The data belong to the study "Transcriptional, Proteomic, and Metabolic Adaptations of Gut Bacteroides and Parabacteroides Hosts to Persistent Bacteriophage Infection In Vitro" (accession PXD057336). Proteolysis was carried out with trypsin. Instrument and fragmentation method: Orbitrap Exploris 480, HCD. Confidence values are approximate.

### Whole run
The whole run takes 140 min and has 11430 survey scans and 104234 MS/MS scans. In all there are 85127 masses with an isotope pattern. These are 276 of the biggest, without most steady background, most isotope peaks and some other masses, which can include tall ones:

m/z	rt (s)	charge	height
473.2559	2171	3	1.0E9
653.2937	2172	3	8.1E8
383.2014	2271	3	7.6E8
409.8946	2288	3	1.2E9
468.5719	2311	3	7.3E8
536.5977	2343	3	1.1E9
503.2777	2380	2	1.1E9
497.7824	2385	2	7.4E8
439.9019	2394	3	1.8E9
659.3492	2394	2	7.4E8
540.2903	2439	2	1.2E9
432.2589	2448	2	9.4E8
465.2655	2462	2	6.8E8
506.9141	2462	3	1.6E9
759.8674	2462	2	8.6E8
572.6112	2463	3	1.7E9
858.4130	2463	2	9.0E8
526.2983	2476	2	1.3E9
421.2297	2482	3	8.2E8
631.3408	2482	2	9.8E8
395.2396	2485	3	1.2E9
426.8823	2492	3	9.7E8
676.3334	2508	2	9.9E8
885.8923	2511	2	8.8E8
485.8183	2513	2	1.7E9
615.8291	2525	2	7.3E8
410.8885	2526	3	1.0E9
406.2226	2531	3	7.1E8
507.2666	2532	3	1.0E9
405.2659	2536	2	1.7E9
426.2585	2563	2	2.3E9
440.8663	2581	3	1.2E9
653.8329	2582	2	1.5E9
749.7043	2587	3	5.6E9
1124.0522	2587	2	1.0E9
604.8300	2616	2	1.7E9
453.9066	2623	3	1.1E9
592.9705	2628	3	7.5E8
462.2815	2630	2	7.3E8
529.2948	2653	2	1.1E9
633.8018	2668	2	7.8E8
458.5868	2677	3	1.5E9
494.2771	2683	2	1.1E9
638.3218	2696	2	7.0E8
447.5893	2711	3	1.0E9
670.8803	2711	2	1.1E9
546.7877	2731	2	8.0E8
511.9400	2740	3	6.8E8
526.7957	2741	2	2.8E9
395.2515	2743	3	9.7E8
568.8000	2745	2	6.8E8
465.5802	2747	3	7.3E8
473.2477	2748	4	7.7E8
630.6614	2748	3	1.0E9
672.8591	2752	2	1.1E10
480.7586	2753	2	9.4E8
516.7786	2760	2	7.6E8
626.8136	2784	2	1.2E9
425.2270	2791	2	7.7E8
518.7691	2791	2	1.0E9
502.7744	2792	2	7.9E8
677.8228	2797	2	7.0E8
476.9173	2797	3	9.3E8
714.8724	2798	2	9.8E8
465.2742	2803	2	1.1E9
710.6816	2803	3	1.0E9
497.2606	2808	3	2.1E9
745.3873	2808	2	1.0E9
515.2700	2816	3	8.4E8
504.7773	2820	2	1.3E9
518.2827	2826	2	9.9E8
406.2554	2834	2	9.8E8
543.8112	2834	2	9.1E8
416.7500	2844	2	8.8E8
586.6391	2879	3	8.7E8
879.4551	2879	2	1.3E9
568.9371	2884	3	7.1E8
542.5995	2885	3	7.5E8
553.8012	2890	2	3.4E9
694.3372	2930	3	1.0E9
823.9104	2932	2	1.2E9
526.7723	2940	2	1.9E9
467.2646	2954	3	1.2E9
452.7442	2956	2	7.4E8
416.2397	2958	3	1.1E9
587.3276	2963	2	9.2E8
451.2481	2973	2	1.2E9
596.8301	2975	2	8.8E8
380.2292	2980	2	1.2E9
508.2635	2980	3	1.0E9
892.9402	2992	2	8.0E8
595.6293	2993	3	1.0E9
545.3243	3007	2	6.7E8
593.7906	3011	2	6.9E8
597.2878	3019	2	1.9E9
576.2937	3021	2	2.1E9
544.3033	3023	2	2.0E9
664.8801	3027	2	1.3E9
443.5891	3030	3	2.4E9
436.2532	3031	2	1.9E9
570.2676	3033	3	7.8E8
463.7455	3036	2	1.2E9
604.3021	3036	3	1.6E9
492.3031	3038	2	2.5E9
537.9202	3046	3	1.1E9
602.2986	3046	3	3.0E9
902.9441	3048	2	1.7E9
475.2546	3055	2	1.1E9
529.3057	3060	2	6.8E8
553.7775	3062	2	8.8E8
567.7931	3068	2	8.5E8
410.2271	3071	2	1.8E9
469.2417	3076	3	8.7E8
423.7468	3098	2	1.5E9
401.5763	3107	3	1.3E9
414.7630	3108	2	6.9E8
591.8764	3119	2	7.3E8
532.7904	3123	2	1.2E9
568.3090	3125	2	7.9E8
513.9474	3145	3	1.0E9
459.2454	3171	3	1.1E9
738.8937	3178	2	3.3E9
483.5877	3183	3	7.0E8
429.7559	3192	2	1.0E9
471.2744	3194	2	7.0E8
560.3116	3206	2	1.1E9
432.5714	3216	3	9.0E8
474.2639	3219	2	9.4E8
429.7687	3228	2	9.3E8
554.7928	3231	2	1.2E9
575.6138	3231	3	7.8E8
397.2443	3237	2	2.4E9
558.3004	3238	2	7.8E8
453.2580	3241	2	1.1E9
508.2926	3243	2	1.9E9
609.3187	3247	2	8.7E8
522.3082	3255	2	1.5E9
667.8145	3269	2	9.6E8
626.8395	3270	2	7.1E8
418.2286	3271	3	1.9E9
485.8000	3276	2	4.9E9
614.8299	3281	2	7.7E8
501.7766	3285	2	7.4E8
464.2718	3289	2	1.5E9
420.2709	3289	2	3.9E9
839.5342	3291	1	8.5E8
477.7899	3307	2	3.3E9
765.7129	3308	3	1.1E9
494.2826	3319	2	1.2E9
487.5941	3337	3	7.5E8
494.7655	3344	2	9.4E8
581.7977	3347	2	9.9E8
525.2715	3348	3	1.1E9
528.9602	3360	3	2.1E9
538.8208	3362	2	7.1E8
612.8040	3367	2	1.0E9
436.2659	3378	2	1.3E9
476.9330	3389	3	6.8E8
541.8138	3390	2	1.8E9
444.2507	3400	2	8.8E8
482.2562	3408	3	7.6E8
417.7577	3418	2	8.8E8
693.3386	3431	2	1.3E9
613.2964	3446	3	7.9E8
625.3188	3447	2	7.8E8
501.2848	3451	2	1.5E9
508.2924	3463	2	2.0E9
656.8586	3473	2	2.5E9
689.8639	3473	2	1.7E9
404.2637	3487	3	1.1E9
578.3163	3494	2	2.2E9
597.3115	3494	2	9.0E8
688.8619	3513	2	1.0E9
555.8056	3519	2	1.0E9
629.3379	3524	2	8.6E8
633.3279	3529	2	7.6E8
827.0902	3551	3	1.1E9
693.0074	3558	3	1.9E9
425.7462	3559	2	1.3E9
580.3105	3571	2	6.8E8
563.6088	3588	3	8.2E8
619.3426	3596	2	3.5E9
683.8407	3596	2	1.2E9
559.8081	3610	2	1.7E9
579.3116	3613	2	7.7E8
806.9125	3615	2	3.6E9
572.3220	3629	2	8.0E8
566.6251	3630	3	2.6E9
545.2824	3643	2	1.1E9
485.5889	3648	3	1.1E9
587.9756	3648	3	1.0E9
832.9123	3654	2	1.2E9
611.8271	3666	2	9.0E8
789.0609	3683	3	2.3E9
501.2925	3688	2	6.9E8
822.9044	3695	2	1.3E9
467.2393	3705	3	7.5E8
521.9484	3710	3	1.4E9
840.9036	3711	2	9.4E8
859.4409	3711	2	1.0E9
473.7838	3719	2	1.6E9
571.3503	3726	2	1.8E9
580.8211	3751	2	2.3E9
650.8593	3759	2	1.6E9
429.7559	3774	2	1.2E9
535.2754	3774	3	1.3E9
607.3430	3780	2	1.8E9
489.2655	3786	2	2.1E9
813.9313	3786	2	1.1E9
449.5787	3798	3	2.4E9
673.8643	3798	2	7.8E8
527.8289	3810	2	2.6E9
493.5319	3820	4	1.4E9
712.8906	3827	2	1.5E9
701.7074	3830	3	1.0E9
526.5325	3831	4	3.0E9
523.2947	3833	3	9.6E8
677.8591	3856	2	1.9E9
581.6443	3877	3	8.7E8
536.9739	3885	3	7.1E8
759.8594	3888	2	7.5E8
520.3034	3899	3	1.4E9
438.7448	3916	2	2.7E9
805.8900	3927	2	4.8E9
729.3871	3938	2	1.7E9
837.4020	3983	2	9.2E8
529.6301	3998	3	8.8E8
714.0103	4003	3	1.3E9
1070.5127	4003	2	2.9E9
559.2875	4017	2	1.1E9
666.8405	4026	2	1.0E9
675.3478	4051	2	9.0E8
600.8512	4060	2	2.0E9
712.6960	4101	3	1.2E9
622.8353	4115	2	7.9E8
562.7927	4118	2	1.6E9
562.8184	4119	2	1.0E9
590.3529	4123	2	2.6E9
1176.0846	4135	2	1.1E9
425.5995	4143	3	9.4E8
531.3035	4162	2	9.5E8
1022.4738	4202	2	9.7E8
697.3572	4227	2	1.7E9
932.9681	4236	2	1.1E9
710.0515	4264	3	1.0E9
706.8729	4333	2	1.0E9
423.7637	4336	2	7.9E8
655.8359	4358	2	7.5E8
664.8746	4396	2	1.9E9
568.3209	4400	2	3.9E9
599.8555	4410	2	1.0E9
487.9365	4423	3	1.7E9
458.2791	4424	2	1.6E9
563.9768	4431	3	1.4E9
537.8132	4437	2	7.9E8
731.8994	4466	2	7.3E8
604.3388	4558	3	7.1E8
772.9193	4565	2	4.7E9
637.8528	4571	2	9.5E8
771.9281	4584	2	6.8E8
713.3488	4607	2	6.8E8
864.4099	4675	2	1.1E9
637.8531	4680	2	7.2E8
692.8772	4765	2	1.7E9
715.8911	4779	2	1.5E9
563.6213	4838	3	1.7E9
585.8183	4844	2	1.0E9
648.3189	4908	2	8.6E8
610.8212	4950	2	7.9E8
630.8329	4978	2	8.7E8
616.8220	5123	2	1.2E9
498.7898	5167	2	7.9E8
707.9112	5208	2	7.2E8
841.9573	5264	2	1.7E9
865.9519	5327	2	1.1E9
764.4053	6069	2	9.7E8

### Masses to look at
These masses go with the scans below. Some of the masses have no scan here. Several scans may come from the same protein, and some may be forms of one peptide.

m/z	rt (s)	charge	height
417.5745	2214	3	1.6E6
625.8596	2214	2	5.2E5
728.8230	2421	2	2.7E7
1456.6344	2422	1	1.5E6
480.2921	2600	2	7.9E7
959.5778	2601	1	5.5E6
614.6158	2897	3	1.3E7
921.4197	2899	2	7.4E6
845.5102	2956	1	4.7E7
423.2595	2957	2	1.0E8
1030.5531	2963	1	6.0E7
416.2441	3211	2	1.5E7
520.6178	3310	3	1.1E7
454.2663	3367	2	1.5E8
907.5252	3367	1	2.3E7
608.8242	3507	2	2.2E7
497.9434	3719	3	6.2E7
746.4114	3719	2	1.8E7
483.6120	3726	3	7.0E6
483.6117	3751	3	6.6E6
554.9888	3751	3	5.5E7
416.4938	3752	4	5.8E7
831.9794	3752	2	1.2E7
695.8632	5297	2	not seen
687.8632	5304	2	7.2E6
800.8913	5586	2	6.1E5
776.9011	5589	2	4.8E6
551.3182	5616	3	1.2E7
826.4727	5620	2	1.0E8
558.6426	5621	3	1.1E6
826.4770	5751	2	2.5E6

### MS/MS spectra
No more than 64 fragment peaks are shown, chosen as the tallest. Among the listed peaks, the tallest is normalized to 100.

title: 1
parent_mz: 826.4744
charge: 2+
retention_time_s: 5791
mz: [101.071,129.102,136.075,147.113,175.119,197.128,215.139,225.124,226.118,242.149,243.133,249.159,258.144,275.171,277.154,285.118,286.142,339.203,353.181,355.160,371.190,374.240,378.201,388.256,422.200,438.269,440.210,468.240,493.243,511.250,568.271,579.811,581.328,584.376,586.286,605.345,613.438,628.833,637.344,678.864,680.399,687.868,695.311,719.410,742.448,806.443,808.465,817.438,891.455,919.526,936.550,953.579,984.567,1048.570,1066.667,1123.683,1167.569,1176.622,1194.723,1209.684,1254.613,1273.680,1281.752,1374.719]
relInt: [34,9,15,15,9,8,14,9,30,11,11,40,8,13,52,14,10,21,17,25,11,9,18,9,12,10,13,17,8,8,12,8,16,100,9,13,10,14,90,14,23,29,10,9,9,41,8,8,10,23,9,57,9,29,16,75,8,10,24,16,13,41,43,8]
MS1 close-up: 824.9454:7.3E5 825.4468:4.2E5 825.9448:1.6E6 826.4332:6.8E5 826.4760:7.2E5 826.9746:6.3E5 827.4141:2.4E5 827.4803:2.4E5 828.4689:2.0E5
Marked peaks: 101.071 is immonium Q, 175.119 is y(1), 215.139 is a(2), 225.124 is b(2)-H2O, 242.149 is internal-AGI, 243.133 is b(2), 339.203 is internal-IQP, 353.181 is b(3)-H2O, 371.190 is b(3), 440.210 is b(4)-H2O, 511.250 is b(5)-H2O, 568.271 is b(6)-H2O, 586.286 is b(6), 613.438 is y(5), 936.550 is y(8)-NH3, 953.579 is y(8), 1066.667 is y(9), 1123.683 is y(10), 1194.723 is y(11), 1281.752 is y(12)
Putative peptide: ELQSAGIQPDILVLR (prob. 0.99)
Source protein: CTP synthase (pyrG, A0A6N2SFB1, Bacteroides intestinalis)
Probably co-isolated: LYTPQEISAM[Oxidation]ILQK, 2+, precursor 825.94. Ions: 147.113 is y(1), 275.171 is y(2), 277.154 is b(2), 378.201 is b(3), 388.256 is y(3), 719.410 is y(6), 806.443 is y(7), 919.526 is y(8), 1048.570 is y(9), 1176.622 is y(10), 1273.680 is y(11)

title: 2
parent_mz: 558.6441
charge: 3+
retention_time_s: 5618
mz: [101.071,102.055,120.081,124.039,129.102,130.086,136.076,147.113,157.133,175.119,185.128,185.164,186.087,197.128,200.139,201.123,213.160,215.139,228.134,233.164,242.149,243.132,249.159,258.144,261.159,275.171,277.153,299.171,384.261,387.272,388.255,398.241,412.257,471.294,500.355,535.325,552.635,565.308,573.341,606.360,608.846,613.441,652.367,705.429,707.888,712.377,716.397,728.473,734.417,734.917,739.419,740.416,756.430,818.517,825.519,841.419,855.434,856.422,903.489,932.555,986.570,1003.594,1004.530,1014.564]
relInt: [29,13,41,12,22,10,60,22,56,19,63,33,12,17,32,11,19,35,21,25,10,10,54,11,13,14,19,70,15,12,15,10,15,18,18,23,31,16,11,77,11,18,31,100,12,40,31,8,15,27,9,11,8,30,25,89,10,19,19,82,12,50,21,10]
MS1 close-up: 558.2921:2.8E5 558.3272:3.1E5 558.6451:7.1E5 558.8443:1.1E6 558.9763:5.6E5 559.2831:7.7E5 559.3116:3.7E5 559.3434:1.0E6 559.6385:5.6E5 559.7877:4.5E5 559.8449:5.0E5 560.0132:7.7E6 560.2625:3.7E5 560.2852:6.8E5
Marked peaks: none made
Putative peptide: unidentified

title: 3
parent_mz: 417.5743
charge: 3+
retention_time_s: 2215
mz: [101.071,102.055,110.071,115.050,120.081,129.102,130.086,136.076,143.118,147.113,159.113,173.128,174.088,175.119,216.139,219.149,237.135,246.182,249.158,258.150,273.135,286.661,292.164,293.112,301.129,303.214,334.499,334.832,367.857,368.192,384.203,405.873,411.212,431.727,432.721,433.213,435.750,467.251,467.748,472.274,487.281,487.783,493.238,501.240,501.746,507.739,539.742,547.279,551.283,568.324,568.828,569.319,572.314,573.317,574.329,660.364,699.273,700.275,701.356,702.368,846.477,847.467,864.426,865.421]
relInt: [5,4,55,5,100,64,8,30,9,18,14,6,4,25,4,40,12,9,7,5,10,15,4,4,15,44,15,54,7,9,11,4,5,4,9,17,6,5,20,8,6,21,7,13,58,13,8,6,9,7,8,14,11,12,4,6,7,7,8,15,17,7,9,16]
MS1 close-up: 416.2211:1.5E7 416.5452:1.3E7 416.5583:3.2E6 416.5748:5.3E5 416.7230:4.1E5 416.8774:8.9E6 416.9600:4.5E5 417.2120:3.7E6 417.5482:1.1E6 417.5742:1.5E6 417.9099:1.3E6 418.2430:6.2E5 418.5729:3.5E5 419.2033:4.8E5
Marked peaks: 102.055 is immonium E, 136.076 is immonium Y, 175.119 is y(1), 249.158 is a(2), 487.783 is y(8)²⁺, 547.279 is y(4), 569.319 is y(9)²⁺, 574.329 is b(5)-NH3, 660.364 is y(5), 846.477 is y(7)
Putative peptide: IYKSVIDKER (prob. 0.85)
Source protein: CTP synthase (pyrG, A0A6N2SFB1, Bacteroides intestinalis)

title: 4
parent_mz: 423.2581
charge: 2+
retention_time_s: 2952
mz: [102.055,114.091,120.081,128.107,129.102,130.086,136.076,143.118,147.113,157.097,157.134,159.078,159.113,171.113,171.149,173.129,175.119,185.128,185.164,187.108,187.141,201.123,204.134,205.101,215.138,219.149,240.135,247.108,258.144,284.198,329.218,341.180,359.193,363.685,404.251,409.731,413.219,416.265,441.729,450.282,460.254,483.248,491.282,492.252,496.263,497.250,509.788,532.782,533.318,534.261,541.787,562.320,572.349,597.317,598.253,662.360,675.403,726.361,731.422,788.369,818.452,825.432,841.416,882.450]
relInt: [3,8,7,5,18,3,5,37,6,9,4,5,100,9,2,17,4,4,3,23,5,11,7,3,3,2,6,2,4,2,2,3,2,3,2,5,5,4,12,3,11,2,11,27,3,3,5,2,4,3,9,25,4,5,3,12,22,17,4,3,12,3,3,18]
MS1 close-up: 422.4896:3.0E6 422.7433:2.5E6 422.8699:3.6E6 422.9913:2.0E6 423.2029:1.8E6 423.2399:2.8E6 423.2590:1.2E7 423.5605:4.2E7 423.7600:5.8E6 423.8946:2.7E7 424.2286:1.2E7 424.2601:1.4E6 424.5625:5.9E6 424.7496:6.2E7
Marked peaks: 129.102 is y(1)-H2O, 130.086 is y(1)-NH3, 143.118 is a(2), 147.113 is y(1), 171.113 is b(2), 187.108 is y(2)-NH3, 204.134 is y(2), 240.135 is internal-SIG-H2O, 258.144 is internal-SIG, 284.198 is b(3), 359.193 is internal-IASS, 404.251 is y(4), 491.282 is y(5), 562.320 is y(6), 675.403 is y(7)
Putative peptide: GIIASSIGK (prob. 0.90)
Source protein: CTP synthase (pyrG, A0A6N2SFB1, Bacteroides intestinalis)
Probably co-isolated: SVVTGVEM[Oxidation]FRK, 3+, precursor 423.56. Ions: 450.282 is y(3), 597.317 is y(4), 726.361 is y(5), 825.432 is y(6), 882.450 is y(7)

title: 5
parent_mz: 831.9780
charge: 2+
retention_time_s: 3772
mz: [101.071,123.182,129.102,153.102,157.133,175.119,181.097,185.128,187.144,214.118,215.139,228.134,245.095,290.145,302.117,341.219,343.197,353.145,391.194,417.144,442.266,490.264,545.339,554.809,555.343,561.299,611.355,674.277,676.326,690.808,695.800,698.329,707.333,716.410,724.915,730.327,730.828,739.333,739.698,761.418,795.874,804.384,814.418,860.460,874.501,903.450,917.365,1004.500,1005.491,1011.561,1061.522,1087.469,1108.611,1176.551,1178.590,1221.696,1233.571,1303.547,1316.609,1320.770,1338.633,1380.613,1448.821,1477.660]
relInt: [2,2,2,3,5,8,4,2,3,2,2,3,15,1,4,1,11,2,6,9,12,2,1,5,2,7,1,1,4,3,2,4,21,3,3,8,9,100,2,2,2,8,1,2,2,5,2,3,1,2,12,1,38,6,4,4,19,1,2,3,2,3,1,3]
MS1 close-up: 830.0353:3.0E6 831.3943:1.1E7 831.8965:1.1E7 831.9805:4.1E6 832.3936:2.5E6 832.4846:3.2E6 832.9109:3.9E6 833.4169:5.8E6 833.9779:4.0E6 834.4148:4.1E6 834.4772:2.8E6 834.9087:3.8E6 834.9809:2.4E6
Marked peaks: 101.071 is immonium Q, 175.119 is y(1), 187.144 is a(2), 215.139 is b(2), 341.219 is internal-IQV, 343.197 is b(3), 442.266 is b(4), 545.339 is y(4), 554.809 is y(9)²⁺, 611.355 is y(10)²⁺, 724.915 is y(12)²⁺, 761.418 is y(6), 874.501 is y(7), 1011.561 is y(8), 1108.611 is y(9), 1221.696 is y(10), 1320.770 is y(11), 1448.821 is y(12)
Putative peptide: TIQVIPHITDEIKR (prob. 0.99)
Source protein: CTP synthase (pyrG, A0A6N2SFB1, Bacteroides intestinalis)

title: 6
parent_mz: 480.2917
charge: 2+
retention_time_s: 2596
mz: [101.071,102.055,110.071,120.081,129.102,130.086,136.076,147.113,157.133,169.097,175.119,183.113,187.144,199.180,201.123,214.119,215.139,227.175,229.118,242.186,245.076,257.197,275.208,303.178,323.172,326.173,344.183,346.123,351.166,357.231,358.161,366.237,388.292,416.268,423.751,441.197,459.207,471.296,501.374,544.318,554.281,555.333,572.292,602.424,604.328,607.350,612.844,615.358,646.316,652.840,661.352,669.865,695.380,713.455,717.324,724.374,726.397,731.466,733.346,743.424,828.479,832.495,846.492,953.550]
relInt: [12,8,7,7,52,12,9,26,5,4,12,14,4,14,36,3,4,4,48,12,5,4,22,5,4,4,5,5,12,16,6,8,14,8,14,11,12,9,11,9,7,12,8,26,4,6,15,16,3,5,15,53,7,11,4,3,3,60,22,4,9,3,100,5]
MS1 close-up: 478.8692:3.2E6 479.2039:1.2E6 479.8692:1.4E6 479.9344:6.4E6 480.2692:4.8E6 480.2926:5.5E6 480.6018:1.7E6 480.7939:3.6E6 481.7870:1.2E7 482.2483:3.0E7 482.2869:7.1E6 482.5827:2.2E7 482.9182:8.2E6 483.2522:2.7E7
Marked peaks: 102.055 is immonium E, 129.102 is y(1)-H2O, 130.086 is y(1)-NH3, 147.113 is y(1), 187.144 is internal-TI-CO, 199.180 is internal-IL-CO, 201.123 is a(2), 215.139 is internal-TI, 227.175 is internal-IL, 229.118 is b(2), 242.186 is internal-LK, 245.076 is internal-DE, 257.197 is y(2)-H2O, 275.208 is y(2), 326.173 is internal-ETI-H2O, 344.183 is internal-ETI, 346.123 is internal-DET, 357.231 is y(6)-H2O²⁺, 358.161 is b(3), 366.237 is y(6)²⁺, 388.292 is y(3), 423.751 is y(7)²⁺, 441.197 is b(4)-H2O, 459.207 is b(4), 501.374 is y(4), 554.281 is b(5)-H2O, 572.292 is b(5), 602.424 is y(5), 713.455 is y(6)-H2O, 731.466 is y(6), 828.479 is y(7)-H2O, 846.492 is y(7)
Putative peptide: LDETILKK (prob. 0.99)
Source protein: CTP synthase (pyrG, A0A6N2SFB1, Bacteroides intestinalis)
Probably co-isolated: VNDRPLQAQLQR, 3+, precursor 479.93. Ions: 175.119 is y(1), 214.119 is b(2), 303.178 is y(2), 544.318 is y(4), 615.358 is y(5), 695.380 is b(6), 953.550 is y(8)

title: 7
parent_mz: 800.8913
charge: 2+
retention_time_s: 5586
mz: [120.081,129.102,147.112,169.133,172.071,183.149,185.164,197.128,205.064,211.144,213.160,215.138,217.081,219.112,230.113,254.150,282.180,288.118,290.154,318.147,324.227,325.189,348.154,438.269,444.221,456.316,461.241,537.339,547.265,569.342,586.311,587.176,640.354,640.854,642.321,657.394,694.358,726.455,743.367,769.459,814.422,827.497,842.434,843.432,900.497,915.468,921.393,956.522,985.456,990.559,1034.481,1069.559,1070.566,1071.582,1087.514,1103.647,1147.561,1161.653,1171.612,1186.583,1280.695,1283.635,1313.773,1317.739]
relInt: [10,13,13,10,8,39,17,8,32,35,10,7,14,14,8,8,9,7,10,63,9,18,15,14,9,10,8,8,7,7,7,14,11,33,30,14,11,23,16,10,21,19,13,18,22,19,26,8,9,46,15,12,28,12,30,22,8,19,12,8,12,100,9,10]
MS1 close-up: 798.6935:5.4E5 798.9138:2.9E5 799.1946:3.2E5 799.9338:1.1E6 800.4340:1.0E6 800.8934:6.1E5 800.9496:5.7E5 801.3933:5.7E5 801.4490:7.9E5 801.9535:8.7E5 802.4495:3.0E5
Marked peaks: 205.064 is b(2), 254.150 is b(3)-CH4SO, 290.154 is a(3), 318.147 is b(3), 325.189 is internal-PGLG, 547.265 is y(4), 642.321 is y(12)²⁺, 814.422 is y(7), 915.468 is y(8), 1087.514 is y(10), 1186.583 is y(11), 1283.635 is y(12)
Putative peptide: M[Oxidation]GLPVGDTPGLGPW[Dioxidation]R (prob. 0.85)
Source protein: CTP synthase (pyrG, A0A6N2SFB1, Bacteroides intestinalis)

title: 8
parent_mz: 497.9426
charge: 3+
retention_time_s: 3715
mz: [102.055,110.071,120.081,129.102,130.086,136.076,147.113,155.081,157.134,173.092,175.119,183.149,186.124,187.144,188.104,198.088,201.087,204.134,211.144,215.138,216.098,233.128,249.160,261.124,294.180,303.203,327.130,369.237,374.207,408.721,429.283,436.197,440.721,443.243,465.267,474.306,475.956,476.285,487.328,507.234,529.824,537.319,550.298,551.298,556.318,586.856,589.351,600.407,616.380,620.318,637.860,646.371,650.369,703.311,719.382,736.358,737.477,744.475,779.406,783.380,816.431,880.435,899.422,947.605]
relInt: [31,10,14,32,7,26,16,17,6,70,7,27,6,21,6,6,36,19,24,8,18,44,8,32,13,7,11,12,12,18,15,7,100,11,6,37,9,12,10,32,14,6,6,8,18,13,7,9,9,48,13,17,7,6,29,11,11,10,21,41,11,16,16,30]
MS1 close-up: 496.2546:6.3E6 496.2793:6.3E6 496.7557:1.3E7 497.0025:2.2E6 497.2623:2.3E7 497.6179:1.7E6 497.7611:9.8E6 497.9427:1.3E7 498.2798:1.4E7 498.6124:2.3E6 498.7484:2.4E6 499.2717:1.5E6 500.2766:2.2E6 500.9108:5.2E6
Marked peaks: 102.055 is immonium E, 110.071 is immonium H, 129.102 is y(1)-H2O, 130.086 is y(1)-NH3, 147.113 is y(1), 173.092 is a(2), 186.124 is y(2)-H2O, 201.087 is b(2), 204.134 is y(2), 303.203 is y(3), 369.237 is y(7)²⁺, 474.306 is y(9)²⁺, 487.328 is y(5), 529.824 is y(10)-H2O²⁺, 589.351 is y(11)²⁺, 600.407 is y(6), 637.860 is y(12)-NH3²⁺, 646.371 is y(12)²⁺, 947.605 is y(9)
Putative peptide: AENTEPLHIALVGK (prob. 0.99)
Source protein: CTP synthase (pyrG, A0A6N2SFB1, Bacteroides intestinalis)
Probably co-isolated: LPYLANM[Oxidation]R, 2+, precursor 497.26. Ions: 175.119 is y(1), 211.144 is b(2), 374.207 is b(3), 436.197 is y(3), 507.234 is y(4), 620.318 is y(5), 783.380 is y(6), 880.435 is y(7)

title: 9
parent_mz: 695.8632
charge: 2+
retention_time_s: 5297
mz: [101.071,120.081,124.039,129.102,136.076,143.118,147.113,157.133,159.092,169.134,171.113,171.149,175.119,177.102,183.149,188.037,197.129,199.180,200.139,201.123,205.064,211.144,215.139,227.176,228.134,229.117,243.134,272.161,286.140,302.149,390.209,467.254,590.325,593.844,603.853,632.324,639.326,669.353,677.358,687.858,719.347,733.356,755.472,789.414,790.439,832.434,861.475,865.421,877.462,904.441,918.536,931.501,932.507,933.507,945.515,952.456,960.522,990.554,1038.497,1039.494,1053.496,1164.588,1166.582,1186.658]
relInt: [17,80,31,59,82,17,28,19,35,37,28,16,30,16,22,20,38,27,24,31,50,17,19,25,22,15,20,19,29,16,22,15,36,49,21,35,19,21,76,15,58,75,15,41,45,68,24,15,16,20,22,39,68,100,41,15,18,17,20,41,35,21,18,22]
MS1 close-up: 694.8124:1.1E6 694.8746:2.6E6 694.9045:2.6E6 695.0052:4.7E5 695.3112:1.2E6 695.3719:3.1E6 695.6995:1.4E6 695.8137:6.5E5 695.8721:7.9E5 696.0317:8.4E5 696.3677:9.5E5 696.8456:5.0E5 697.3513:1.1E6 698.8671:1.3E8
Marked peaks: 120.081 is immonium F, 175.119 is y(1), 205.064 is b(2), 719.347 is y(7), 832.434 is y(8), 945.515 is y(9), 1186.658 is y(12)
Putative peptide: GM[Oxidation]AGILIGPGFGER (prob. 0.90)
Source protein: CTP synthase (pyrG, A0A6N2SFB1, Bacteroides intestinalis)

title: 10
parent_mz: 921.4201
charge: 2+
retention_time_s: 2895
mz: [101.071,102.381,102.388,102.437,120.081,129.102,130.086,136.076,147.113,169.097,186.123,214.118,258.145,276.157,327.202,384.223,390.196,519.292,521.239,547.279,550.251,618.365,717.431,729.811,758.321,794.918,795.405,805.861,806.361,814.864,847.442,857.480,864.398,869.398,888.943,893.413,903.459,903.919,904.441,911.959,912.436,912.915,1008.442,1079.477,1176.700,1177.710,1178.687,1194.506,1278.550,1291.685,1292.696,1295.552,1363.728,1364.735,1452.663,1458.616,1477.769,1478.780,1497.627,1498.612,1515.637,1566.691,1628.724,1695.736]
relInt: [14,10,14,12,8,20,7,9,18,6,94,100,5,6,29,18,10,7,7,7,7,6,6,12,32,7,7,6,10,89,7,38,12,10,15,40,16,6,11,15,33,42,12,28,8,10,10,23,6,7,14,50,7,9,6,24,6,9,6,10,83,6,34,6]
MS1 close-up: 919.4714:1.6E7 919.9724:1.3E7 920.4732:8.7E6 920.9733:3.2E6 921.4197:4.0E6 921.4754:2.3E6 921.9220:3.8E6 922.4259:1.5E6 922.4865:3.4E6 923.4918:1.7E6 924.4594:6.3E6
Marked peaks: 129.102 is y(1)-H2O, 130.086 is y(1)-NH3, 136.076 is immonium Y, 147.113 is y(1), 186.123 is a(2), 214.118 is b(2), 258.145 is y(2)-H2O, 276.157 is y(2), 327.202 is b(3), 384.223 is b(4), 390.196 is y(3), 521.239 is y(4), 729.811 is y(12)²⁺, 758.321 is y(13)²⁺, 805.861 is y(14)-H2O²⁺, 806.361 is y(14)-H2O²⁺ 13C, 814.864 is y(14)²⁺, 864.398 is y(15)²⁺, 893.413 is y(7), 912.915 is precursor-NH3²⁺, 1008.442 is y(8), 1079.477 is y(9), 1194.506 is y(10), 1295.552 is y(11), 1458.616 is y(12), 1497.627 is y(13)-H2O, 1498.612 is y(13)-NH3, 1515.637 is y(13), 1566.691 is b(14), 1628.724 is y(14), 1695.736 is b(15)
Putative peptide: NVLGYTDADSREMNEK (prob. 0.99)
Source protein: CTP synthase (pyrG, A0A6N2SFB1, Bacteroides intestinalis)

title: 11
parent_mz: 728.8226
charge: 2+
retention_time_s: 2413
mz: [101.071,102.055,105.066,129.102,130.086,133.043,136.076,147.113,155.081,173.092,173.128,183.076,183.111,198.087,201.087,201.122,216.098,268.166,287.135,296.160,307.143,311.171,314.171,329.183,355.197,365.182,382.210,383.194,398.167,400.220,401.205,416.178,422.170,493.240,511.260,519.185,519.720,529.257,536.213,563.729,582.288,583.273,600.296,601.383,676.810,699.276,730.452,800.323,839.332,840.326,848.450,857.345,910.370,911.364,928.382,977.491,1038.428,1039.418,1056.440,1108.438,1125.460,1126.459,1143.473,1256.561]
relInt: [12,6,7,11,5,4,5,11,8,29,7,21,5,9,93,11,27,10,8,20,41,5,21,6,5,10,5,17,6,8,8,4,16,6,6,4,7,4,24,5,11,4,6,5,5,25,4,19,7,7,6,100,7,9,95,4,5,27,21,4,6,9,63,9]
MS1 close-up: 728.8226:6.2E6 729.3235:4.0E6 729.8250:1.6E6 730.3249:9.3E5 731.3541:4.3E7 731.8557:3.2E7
Marked peaks: 101.071 is immonium Q, 102.055 is a(1), 129.102 is y(1)-H2O, 130.086 is y(1)-NH3, 133.043 is immonium C(cam), 136.076 is immonium Y, 147.113 is y(1), 173.092 is a(2), 173.128 is internal-LS-CO, 183.076 is b(2)-H2O, 183.111 is internal-LS-H2O, 198.087 is internal-SQ-H2O, 201.087 is b(2), 201.122 is internal-LS, 216.098 is internal-SQ, 287.135 is internal-SQA, 296.160 is b(3)-H2O, 307.143 is y(2), 311.171 is internal-LSQ-H2O, 314.171 is b(3), 329.183 is internal-LSQ, 383.194 is b(4)-H2O, 400.220 is internal-ALSQ, 401.205 is b(4), 422.170 is y(3), 519.185 is y(4)-NH3, 519.720 is y(9)-H2O²⁺, 529.257 is b(5), 536.213 is y(4), 563.729 is y(10)-NH3²⁺, 582.288 is b(6)-H2O, 583.273 is b(6)-NH3, 600.296 is b(6), 699.276 is y(5), 800.323 is y(6), 839.332 is y(7)-H2O, 840.326 is y(7)-NH3, 857.345 is y(7), 910.370 is y(8)-H2O, 911.364 is y(8)-NH3, 928.382 is y(8), 1038.428 is y(9)-H2O, 1039.418 is y(9)-NH3, 1056.440 is y(9), 1125.460 is y(10)-H2O, 1143.473 is y(10), 1256.561 is y(11)
Putative peptide: EALSQAGTYNDC[Carbamidomethyl]K (prob. 0.99)
Source protein: CTP synthase (pyrG, A0A6N2SFB1, Bacteroides intestinalis)

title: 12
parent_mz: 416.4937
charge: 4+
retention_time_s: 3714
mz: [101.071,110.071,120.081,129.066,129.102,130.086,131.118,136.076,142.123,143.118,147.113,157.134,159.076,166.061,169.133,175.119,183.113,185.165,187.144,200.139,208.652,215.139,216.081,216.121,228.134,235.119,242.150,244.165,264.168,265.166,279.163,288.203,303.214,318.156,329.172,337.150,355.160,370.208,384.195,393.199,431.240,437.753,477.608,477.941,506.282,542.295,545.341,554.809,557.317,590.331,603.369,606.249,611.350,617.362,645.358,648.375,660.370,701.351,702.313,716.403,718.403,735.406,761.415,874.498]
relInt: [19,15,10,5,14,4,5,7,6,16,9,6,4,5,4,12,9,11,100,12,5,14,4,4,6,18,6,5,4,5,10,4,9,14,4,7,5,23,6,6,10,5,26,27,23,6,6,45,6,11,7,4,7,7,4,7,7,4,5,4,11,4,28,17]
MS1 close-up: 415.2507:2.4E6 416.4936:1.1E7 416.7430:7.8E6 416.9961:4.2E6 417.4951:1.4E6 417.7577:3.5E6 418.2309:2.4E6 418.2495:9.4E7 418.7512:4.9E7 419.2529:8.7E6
Same neutral mass as scan 5, at another charge. Shared peaks include scan 5's b(2), y(1), y(4), y(6), y(7), y(9)²⁺ and y(10)²⁺.
Marked peaks: 101.071 is immonium Q, 110.071 is immonium H, 175.119 is y(1), 187.144 is a(2), 200.139 is y(3)-NH3²⁺, 208.652 is y(3)²⁺, 215.139 is b(2), 228.134 is internal-QV, 235.119 is internal-PH, 242.150 is internal-IQ, 264.168 is y(4)-H2O²⁺, 303.214 is y(2), 370.208 is y(9)³⁺, 437.753 is y(7)²⁺, 506.282 is y(8)²⁺, 545.341 is y(4), 554.809 is y(9)²⁺, 611.350 is y(10)²⁺, 660.370 is y(5), 716.403 is y(12)-NH3²⁺, 761.415 is y(6), 874.498 is y(7)
Putative peptide: TIQVIPHITDEIKR (prob. 0.99)
Source protein: CTP synthase (pyrG, A0A6N2SFB1, Bacteroides intestinalis)

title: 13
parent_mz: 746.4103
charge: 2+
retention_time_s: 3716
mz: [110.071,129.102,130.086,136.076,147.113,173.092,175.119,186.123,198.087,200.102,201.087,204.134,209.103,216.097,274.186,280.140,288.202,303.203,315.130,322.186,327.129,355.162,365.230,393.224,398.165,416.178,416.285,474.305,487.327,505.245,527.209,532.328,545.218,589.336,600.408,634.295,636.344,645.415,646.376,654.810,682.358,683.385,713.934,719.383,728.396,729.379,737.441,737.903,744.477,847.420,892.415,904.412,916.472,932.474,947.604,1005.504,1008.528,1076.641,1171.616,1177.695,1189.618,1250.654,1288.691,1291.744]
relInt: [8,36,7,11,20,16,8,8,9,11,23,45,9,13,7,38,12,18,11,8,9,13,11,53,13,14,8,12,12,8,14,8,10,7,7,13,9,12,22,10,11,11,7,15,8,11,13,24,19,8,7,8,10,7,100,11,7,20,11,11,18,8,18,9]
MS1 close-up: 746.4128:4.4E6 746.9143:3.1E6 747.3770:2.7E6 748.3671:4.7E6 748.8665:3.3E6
Same neutral mass as scan 8, in a different charge state and at about the same time. Recurring here: that scan's y(1), y(2), y(3), y(5), y(6), y(9), y(9)²⁺ and y(12)²⁺.
Marked peaks: 110.071 is immonium H, 129.102 is y(1)-H2O, 130.086 is y(1)-NH3, 147.113 is y(1), 173.092 is a(2), 186.123 is y(2)-H2O, 198.087 is internal-NT-H2O, 201.087 is b(2), 204.134 is y(2), 216.097 is internal-NT, 303.203 is y(3), 315.130 is b(3), 322.186 is internal-HIA, 398.165 is b(4)-H2O, 416.178 is b(4), 416.285 is y(4), 474.305 is y(9)²⁺, 487.327 is y(5), 527.209 is b(5)-H2O, 532.328 is internal-PLHIA, 545.218 is b(5), 600.408 is y(6), 646.376 is y(12)²⁺, 737.903 is precursor-NH3²⁺, 892.415 is b(8), 947.604 is y(9), 1005.504 is b(9), 1076.641 is y(10), 1171.616 is b(11)-H2O, 1177.695 is y(11), 1189.618 is b(11), 1288.691 is b(12), 1291.744 is y(12)
Putative peptide: AENTEPLHIALVGK (prob. 0.99)
Source protein: CTP synthase (pyrG, A0A6N2SFB1, Bacteroides intestinalis)

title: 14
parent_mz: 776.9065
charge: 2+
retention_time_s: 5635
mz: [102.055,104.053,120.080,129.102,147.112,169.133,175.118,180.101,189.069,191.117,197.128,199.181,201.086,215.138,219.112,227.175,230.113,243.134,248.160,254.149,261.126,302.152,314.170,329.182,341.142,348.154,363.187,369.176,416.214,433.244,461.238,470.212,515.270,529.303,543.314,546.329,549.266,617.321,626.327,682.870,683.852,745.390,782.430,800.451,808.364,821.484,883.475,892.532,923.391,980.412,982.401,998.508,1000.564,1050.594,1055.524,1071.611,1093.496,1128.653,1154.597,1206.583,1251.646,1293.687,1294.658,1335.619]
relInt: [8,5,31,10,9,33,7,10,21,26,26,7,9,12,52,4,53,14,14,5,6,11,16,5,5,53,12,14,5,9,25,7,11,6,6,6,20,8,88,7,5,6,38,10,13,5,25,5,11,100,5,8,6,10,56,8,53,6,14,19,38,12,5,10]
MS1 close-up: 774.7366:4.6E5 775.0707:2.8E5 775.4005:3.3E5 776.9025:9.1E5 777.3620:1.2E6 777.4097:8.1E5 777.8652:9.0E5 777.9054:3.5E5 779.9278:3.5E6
Marked peaks: 104.053 is immonium M, 175.118 is y(1), 189.069 is b(2), 254.149 is internal-PVG, 302.152 is b(3), 369.176 is internal-PVGD, 515.270 is y(4), 617.321 is y(12)-H2O²⁺, 626.327 is y(12)²⁺, 682.870 is y(13)²⁺, 782.430 is y(7), 883.475 is y(8), 998.508 is y(9), 1055.524 is y(10), 1154.597 is y(11), 1251.646 is y(12)
Putative peptide: MGLPVGDTPGLGPWR (prob. 0.90)
Source protein: CTP synthase (pyrG, A0A6N2SFB1, Bacteroides intestinalis)
Probably co-isolated: FAELLGDC[Carbamidomethyl]VWDTK, 2+, precursor 777.36. Ions: 147.112 is y(1), 219.112 is b(2), 248.160 is y(2), 348.154 is b(3), 363.187 is y(3), 461.238 is b(4), 549.266 is y(4), 808.364 is y(6), 923.391 is y(7), 980.412 is y(8), 1093.496 is y(9), 1206.583 is y(10), 1335.619 is y(11)

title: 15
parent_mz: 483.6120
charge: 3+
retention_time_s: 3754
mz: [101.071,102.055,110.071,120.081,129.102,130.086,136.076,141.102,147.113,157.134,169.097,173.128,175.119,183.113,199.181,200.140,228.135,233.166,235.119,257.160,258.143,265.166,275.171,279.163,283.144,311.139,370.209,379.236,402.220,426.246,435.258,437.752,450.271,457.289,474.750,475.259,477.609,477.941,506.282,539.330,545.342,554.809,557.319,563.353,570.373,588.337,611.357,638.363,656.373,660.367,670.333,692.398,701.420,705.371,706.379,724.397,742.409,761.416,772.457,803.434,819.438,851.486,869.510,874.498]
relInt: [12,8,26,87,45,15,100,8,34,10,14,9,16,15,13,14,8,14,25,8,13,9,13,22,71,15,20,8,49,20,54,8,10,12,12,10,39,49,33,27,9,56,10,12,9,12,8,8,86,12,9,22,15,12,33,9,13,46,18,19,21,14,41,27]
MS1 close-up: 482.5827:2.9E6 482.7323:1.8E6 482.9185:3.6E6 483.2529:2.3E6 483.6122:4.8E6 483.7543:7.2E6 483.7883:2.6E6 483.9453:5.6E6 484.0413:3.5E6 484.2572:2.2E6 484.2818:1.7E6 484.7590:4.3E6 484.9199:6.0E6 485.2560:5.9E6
Relative to scan 5, the neutral mass is about 214.13 Da lighter. The two peak together, so the shorter may have broken off the longer in the ion source. The peaks in common include scan 5's y(1), y(4), y(6), y(7), y(9)²⁺ and y(10)²⁺. Shifted by that mass: that scan's b(4) to 228.135 (b(2) here).
Marked peaks: 101.071 is a(1), 102.055 is immonium E, 110.071 is immonium H, 175.119 is y(1), 200.140 is a(2), 228.135 is b(2), 279.163 is b(5)-H2O²⁺, 370.209 is y(9)³⁺, 437.752 is y(7)²⁺, 477.609 is precursor-H2O³⁺, 477.941 is precursor-NH3³⁺, 506.282 is y(8)²⁺, 545.342 is y(4), 554.809 is y(9)²⁺, 557.319 is b(5)-H2O, 611.357 is y(10)²⁺, 660.367 is y(5), 761.416 is y(6), 874.498 is y(7)
Putative peptide: QVIPHITDEIKR (prob. 0.99)
Source protein: CTP synthase (pyrG, A0A6N2SFB1, Bacteroides intestinalis)

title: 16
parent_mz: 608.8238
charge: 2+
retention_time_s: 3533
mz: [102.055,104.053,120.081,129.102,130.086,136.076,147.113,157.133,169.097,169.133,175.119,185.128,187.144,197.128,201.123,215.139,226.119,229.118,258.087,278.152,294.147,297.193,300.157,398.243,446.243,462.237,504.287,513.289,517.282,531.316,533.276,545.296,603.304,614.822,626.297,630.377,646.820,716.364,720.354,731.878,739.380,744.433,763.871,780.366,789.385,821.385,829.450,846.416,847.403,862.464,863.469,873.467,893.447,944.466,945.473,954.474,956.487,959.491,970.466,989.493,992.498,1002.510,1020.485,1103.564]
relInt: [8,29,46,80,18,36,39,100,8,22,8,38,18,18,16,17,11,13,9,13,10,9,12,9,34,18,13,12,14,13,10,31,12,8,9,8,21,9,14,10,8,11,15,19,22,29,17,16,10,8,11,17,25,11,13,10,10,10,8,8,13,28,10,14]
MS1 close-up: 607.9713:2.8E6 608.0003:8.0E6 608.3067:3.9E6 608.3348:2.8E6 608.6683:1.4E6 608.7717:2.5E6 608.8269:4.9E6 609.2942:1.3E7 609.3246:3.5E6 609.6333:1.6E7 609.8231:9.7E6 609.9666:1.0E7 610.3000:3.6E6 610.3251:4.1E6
Marked peaks: 102.055 is immonium E, 129.102 is y(1)-H2O, 130.086 is y(1)-NH3, 147.113 is y(1), 187.144 is a(2), 197.128 is b(2)-H2O, 215.139 is b(2), 531.316 is y(5), 630.377 is y(6), 744.433 is y(7), 873.467 is y(8), 1002.510 is y(9), 1103.564 is y(10)
Putative peptide: LTEENVAEALK (prob. 0.99)
Source protein: CTP synthase (pyrG, A0A6N2SFB1, Bacteroides intestinalis)
Probably co-isolated: ALDSFSGKDQMIAPAM[Oxidation]K, 3+, precursor 609.29. Ions: 185.128 is b(2), 294.147 is y(2), 300.157 is b(3), 462.237 is y(4), 533.276 is y(5), 1020.485 is y(9)

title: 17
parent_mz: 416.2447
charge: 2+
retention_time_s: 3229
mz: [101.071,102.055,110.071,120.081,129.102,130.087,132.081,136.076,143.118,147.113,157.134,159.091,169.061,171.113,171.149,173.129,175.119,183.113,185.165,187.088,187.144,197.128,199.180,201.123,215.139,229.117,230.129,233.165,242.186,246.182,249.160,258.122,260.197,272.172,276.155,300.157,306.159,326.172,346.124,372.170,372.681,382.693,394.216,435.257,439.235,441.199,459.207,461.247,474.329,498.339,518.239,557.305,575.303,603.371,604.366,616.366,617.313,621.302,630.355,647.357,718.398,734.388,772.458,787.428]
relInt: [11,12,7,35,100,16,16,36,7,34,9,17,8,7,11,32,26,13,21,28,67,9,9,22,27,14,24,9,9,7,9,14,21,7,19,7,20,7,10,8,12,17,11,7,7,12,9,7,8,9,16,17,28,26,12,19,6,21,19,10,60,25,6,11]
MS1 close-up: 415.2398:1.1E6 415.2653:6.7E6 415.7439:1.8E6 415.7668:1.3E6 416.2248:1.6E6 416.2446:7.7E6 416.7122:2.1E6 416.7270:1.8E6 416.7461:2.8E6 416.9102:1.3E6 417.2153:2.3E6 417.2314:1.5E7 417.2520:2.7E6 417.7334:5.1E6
Against scan 6, the neutral mass is about 128.09 Da lighter. The peaks in common include scan 6's b(2), b(4) and y(1). Moved by the same mass: scan 6's y(3) to 260.197 (y(2) here), y(5) to 474.329 (y(4) here), y(6) to 603.371 (y(5) here), y(7) to 718.398 (y(6) here).
Marked peaks: 102.055 is immonium E, 129.102 is y(1)-H2O, 130.087 is y(1)-NH3, 147.113 is y(1), 201.123 is a(2), 229.117 is b(2), 242.186 is y(2)-H2O, 260.197 is y(2), 441.199 is b(4)-H2O, 459.207 is b(4), 474.329 is y(4), 603.371 is y(5), 718.398 is y(6)
Putative peptide: LDETILK (prob. 0.95)
Source protein: CTP synthase (pyrG, A0A6N2SFB1, Bacteroides intestinalis)

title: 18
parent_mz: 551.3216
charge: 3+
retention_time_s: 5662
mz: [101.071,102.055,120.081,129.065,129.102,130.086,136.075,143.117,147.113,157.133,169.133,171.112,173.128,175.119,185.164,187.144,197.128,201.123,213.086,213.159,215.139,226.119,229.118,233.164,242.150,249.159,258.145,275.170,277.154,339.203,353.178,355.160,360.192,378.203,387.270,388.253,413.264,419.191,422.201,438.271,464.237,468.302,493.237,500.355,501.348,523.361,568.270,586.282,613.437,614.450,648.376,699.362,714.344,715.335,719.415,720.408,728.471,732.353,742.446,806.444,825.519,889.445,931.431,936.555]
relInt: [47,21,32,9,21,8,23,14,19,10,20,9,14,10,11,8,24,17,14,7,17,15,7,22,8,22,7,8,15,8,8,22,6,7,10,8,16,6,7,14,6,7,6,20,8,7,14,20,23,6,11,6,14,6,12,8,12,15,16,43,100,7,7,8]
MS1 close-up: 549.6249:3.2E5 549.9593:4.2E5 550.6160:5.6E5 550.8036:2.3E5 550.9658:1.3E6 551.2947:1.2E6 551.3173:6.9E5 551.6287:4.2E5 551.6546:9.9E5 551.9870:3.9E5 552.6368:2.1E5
The same neutral mass as scan 1, in a different charge state, but 2 min earlier. Recurring here: scan 1's b(6), y(1) and y(5).
Marked peaks: 101.071 is immonium Q, 102.055 is a(1), 175.119 is y(1), 215.139 is a(2), 242.150 is internal-AGI, 339.203 is internal-IQP, 353.178 is b(3)-H2O, 387.270 is y(3), 413.264 is y(7)²⁺, 500.355 is y(4), 568.270 is b(6)-H2O, 586.282 is b(6), 613.437 is y(5), 699.362 is b(7), 728.471 is y(6), 825.519 is y(7), 936.555 is y(8)-NH3
Putative peptide: ELQSAGIQPDILVLR (prob. 0.90)
Source protein: CTP synthase (pyrG, A0A6N2SFB1, Bacteroides intestinalis)
Probably co-isolated: LYTPQEISAM[Oxidation]ILQK, 3+, precursor 550.96. Ions: 147.113 is y(1), 275.170 is y(2), 277.154 is b(2), 378.203 is b(3), 388.253 is y(3), 648.376 is y(5), 719.415 is y(6), 732.353 is b(6), 806.444 is y(7)

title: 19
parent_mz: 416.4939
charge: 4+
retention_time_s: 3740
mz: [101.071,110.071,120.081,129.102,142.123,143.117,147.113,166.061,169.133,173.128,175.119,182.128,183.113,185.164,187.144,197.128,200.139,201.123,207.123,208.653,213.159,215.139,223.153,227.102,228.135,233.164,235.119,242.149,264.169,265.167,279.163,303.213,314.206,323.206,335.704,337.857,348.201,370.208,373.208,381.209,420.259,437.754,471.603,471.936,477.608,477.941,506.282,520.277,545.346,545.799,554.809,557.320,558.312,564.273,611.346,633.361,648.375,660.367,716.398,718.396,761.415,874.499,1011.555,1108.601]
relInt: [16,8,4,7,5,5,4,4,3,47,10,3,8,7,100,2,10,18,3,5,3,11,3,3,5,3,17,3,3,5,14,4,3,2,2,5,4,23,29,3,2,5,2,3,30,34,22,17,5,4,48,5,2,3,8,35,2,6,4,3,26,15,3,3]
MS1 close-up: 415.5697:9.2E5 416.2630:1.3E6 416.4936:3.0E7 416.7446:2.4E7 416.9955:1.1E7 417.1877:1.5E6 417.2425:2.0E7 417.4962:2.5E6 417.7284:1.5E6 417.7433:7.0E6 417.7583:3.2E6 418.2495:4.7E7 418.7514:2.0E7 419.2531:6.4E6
The same precursor as scan 12 and at about the same time. Recurring here: scan 12's y(5), y(6), y(7), y(7)²⁺, y(8)²⁺, y(9)²⁺, y(9)³⁺ and y(10)²⁺.
Marked peaks: 101.071 is immonium Q, 110.071 is immonium H, 175.119 is y(1), 185.164 is internal-VI-CO, 187.144 is a(2), 197.128 is b(2)-H2O, 200.139 is y(3)-NH3²⁺, 207.123 is internal-PH-CO, 208.653 is y(3)²⁺, 213.159 is internal-VI, 215.139 is b(2), 228.135 is internal-QV, 235.119 is internal-PH, 242.149 is internal-IQ, 264.169 is y(4)-H2O²⁺, 303.213 is y(2), 337.857 is y(8)³⁺, 348.201 is internal-IPH, 370.208 is y(9)³⁺, 381.209 is y(6)²⁺, 437.754 is y(7)²⁺, 506.282 is y(8)²⁺, 545.346 is y(4), 545.799 is y(9)-H2O²⁺, 554.809 is y(9)²⁺, 564.273 is internal-PHITD, 611.346 is y(10)²⁺, 660.367 is y(5), 716.398 is y(12)-NH3²⁺, 761.415 is y(6), 874.499 is y(7), 1011.555 is y(8), 1108.601 is y(9)
Putative peptide: TIQVIPHITDEIKR (prob. 0.99)
Source protein: CTP synthase (pyrG, A0A6N2SFB1, Bacteroides intestinalis)

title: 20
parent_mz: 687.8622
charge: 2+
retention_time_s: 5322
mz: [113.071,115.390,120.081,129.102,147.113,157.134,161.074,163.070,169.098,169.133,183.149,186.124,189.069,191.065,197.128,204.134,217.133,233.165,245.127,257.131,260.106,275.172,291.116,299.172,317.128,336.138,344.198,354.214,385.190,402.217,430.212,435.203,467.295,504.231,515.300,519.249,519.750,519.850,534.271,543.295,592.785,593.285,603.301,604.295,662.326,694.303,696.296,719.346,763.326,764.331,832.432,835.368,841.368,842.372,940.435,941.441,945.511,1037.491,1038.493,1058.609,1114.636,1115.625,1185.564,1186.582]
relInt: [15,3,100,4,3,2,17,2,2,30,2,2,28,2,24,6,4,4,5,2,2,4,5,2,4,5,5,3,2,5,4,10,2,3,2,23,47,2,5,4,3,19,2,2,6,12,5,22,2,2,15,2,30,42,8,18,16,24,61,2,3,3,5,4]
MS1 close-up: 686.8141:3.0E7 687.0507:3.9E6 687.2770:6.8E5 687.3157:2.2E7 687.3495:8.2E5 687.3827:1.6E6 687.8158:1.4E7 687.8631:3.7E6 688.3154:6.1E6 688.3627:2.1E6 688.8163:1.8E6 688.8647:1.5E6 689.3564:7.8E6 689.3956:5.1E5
Compared with scan 9, the neutral mass is about 16.00 Da lighter. Shared peaks include that scan's y(7), y(8) and y(9).
Marked peaks: 120.081 is immonium F, 161.074 is a(2), 189.069 is b(2), 260.106 is b(3), 317.128 is b(4), 402.217 is a(5), 430.212 is b(5), 515.300 is a(6), 543.295 is b(6), 662.326 is y(6), 719.346 is y(7), 832.432 is y(8), 945.511 is y(9), 1058.609 is y(10), 1115.625 is y(11)
Putative peptide: GMAGILIGPGFGER (prob. 0.99)
Source protein: CTP synthase (pyrG, A0A6N2SFB1, Bacteroides intestinalis)
Probably co-isolated: GMFPVFC[Carbamidomethyl]VC[Carbamidomethyl]AGK, 2+, precursor 686.81. Ions: 147.113 is y(1), 204.134 is y(2), 275.172 is y(3), 336.138 is b(3), 435.203 is y(4), 534.271 is y(5), 694.303 is y(6), 841.368 is y(7), 940.435 is y(8), 1037.491 is y(9)

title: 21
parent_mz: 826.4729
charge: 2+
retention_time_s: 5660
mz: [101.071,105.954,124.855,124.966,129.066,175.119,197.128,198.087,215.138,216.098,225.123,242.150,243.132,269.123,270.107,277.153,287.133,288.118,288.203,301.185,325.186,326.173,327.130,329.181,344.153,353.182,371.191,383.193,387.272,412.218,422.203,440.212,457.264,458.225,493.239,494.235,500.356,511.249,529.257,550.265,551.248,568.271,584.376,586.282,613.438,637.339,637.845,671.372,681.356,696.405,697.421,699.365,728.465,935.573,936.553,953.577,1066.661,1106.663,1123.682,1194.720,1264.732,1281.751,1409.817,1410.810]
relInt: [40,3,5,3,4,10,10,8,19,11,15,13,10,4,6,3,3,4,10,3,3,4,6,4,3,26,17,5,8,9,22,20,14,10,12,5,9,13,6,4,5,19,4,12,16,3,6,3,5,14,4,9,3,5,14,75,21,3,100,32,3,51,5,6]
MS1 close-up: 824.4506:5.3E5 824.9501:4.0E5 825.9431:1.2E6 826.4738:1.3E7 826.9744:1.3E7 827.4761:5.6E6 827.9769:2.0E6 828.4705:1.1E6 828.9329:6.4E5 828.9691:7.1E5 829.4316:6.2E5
Same precursor as scan 1, but 2 min earlier. Shared peaks include scan 1's b(6), y(1), y(5), y(8), y(9), y(10), y(11) and y(12).
Marked peaks: 101.071 is immonium Q, 129.066 is internal-AG, 175.119 is y(1), 198.087 is internal-QS-H2O, 215.138 is a(2), 216.098 is internal-QS, 225.123 is b(2)-H2O, 242.150 is internal-LQ, 243.132 is b(2), 269.123 is internal-QSA-H2O, 287.133 is internal-QSA, 288.203 is y(2), 326.173 is internal-PDI, 329.181 is internal-LQS, 344.153 is internal-QSAG, 353.182 is b(3)-H2O, 371.191 is b(3), 387.272 is y(3), 440.212 is b(4)-H2O, 458.225 is b(4), 500.356 is y(4), 511.249 is b(5)-H2O, 529.257 is b(5), 568.271 is b(6)-H2O, 586.282 is b(6), 613.438 is y(5), 671.372 is a(7), 681.356 is b(7)-H2O, 696.405 is y(13)-H2O²⁺, 699.365 is b(7), 728.465 is y(6), 935.573 is y(8)-H2O, 936.553 is y(8)-NH3, 953.577 is y(8), 1066.661 is y(9), 1106.663 is y(10)-NH3, 1123.682 is y(10), 1194.720 is y(11), 1264.732 is y(12)-NH3, 1281.751 is y(12), 1409.817 is y(13), 1410.810 is y(13) 13C
Putative peptide: ELQSAGIQPDILVLR (prob. 0.99)
Source protein: CTP synthase (pyrG, A0A6N2SFB1, Bacteroides intestinalis)

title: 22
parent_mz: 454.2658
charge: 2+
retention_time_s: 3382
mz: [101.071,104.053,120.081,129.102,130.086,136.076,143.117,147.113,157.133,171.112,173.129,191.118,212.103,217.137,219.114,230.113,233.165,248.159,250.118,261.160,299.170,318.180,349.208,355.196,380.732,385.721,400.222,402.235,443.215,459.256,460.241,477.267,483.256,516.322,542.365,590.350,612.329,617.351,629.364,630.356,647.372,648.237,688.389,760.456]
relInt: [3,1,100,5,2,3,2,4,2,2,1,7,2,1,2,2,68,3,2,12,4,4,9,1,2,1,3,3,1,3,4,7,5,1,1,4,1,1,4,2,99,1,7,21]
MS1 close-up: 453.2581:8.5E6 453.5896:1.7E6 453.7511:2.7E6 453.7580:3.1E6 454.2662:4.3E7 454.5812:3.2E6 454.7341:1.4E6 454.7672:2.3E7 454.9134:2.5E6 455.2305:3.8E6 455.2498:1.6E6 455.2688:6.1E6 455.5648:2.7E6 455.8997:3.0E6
Marked peaks: 101.071 is immonium Q, 120.081 is immonium F, 129.102 is y(1)-H2O, 130.086 is y(1)-NH3, 143.117 is internal-LG-CO, 147.113 is y(1), 171.112 is internal-LG, 212.103 is internal-QT-H2O, 230.113 is internal-QT, 233.165 is a(2), 248.159 is y(2), 261.160 is b(2), 299.170 is internal-GIQ, 318.180 is b(3), 349.208 is y(3), 380.732 is y(7)²⁺, 400.222 is internal-GIQT, 459.256 is y(4)-H2O, 460.241 is y(4)-NH3, 477.267 is y(4), 590.350 is y(5), 629.364 is y(6)-H2O, 647.372 is y(6), 760.456 is y(7)
Putative peptide: FLGIQTTK (prob. 0.99)
Source protein: CTP synthase (pyrG, A0A6N2SFB1, Bacteroides intestinalis)

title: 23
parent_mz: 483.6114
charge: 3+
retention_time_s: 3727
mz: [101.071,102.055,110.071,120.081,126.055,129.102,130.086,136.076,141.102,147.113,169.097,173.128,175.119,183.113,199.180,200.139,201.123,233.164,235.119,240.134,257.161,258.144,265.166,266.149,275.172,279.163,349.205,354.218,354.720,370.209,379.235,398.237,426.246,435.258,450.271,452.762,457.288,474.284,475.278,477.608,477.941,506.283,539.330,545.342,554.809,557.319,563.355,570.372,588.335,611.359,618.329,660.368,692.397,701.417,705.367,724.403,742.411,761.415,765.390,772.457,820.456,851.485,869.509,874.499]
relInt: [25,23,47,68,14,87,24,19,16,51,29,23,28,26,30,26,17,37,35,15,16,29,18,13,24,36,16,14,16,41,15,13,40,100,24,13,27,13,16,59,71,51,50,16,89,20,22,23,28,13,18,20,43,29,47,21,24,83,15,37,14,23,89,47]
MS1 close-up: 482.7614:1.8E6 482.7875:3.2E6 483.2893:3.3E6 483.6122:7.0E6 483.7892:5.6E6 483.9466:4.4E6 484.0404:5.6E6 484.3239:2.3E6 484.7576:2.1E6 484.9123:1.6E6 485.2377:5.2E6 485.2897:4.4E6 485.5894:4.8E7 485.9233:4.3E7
Same precursor as scan 15 and at about the same time. Shared peaks include that scan's y(1), y(4), y(5), y(6), y(7), y(8)²⁺, y(9)²⁺ and y(9)³⁺.
Marked peaks: 101.071 is a(1), 102.055 is immonium E, 110.071 is immonium H, 175.119 is y(1), 200.139 is a(2), 279.163 is b(5)-H2O²⁺, 370.209 is y(9)³⁺, 477.608 is precursor-H2O³⁺, 477.941 is precursor-NH3³⁺, 506.283 is y(8)²⁺, 545.342 is y(4), 554.809 is y(9)²⁺, 557.319 is b(5)-H2O, 660.368 is y(5), 761.415 is y(6), 874.499 is y(7)
Putative peptide: QVIPHITDEIKR (prob. 0.99)
Source protein: CTP synthase (pyrG, A0A6N2SFB1, Bacteroides intestinalis)

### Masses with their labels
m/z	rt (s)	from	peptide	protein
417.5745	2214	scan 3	IYKSVIDKER	pyrG
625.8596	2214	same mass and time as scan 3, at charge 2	IYKSVIDKER	pyrG
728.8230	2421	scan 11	EALSQAGTYNDC[Carbamidomethyl]K	pyrG
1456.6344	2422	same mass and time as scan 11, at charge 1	EALSQAGTYNDC[Carbamidomethyl]K	pyrG
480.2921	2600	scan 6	LDETILKK	pyrG
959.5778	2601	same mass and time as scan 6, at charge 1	LDETILKK	pyrG
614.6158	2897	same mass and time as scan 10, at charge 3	NVLGYTDADSREMNEK	pyrG
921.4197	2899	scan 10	NVLGYTDADSREMNEK	pyrG
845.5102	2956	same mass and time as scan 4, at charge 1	GIIASSIGK	pyrG
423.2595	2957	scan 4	GIIASSIGK	pyrG
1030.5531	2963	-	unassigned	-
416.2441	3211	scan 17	LDETILK	pyrG
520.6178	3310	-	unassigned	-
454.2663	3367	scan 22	FLGIQTTK	pyrG
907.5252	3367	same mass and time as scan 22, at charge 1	FLGIQTTK	pyrG
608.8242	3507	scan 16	LTEENVAEALK	pyrG
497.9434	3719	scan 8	AENTEPLHIALVGK	pyrG
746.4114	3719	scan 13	AENTEPLHIALVGK	pyrG
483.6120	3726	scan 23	QVIPHITDEIKR	pyrG
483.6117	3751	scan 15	QVIPHITDEIKR	pyrG
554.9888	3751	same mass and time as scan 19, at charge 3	TIQVIPHITDEIKR	pyrG
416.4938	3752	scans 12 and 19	TIQVIPHITDEIKR	pyrG
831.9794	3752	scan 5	TIQVIPHITDEIKR	pyrG
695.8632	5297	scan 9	GM[Oxidation]AGILIGPGFGER	pyrG
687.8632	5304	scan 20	GMAGILIGPGFGER	pyrG
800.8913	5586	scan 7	M[Oxidation]GLPVGDTPGLGPW[Dioxidation]R	pyrG
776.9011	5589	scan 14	MGLPVGDTPGLGPWR	pyrG
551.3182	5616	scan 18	ELQSAGIQPDILVLR	pyrG
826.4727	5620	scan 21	ELQSAGIQPDILVLR	pyrG
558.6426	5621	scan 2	unassigned	-
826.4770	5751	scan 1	ELQSAGIQPDILVLR	pyrG

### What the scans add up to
- Scans 1, 3, 4, 5, 6, 7, 8, 9, 10, 11, 12, 13, 14, 15, 16, 17, 18, 19, 20, 21, 22 and 23: 14 peptides of CTP synthase (pyrG, A0A6N2SFB1, Bacteroides intestinalis). These scans cover residues 20-28, 80-87, 96-105, 113-126, 199-213, 258-280, 289-302, 314-326, 337-361 and 397-412 of its 543 residues.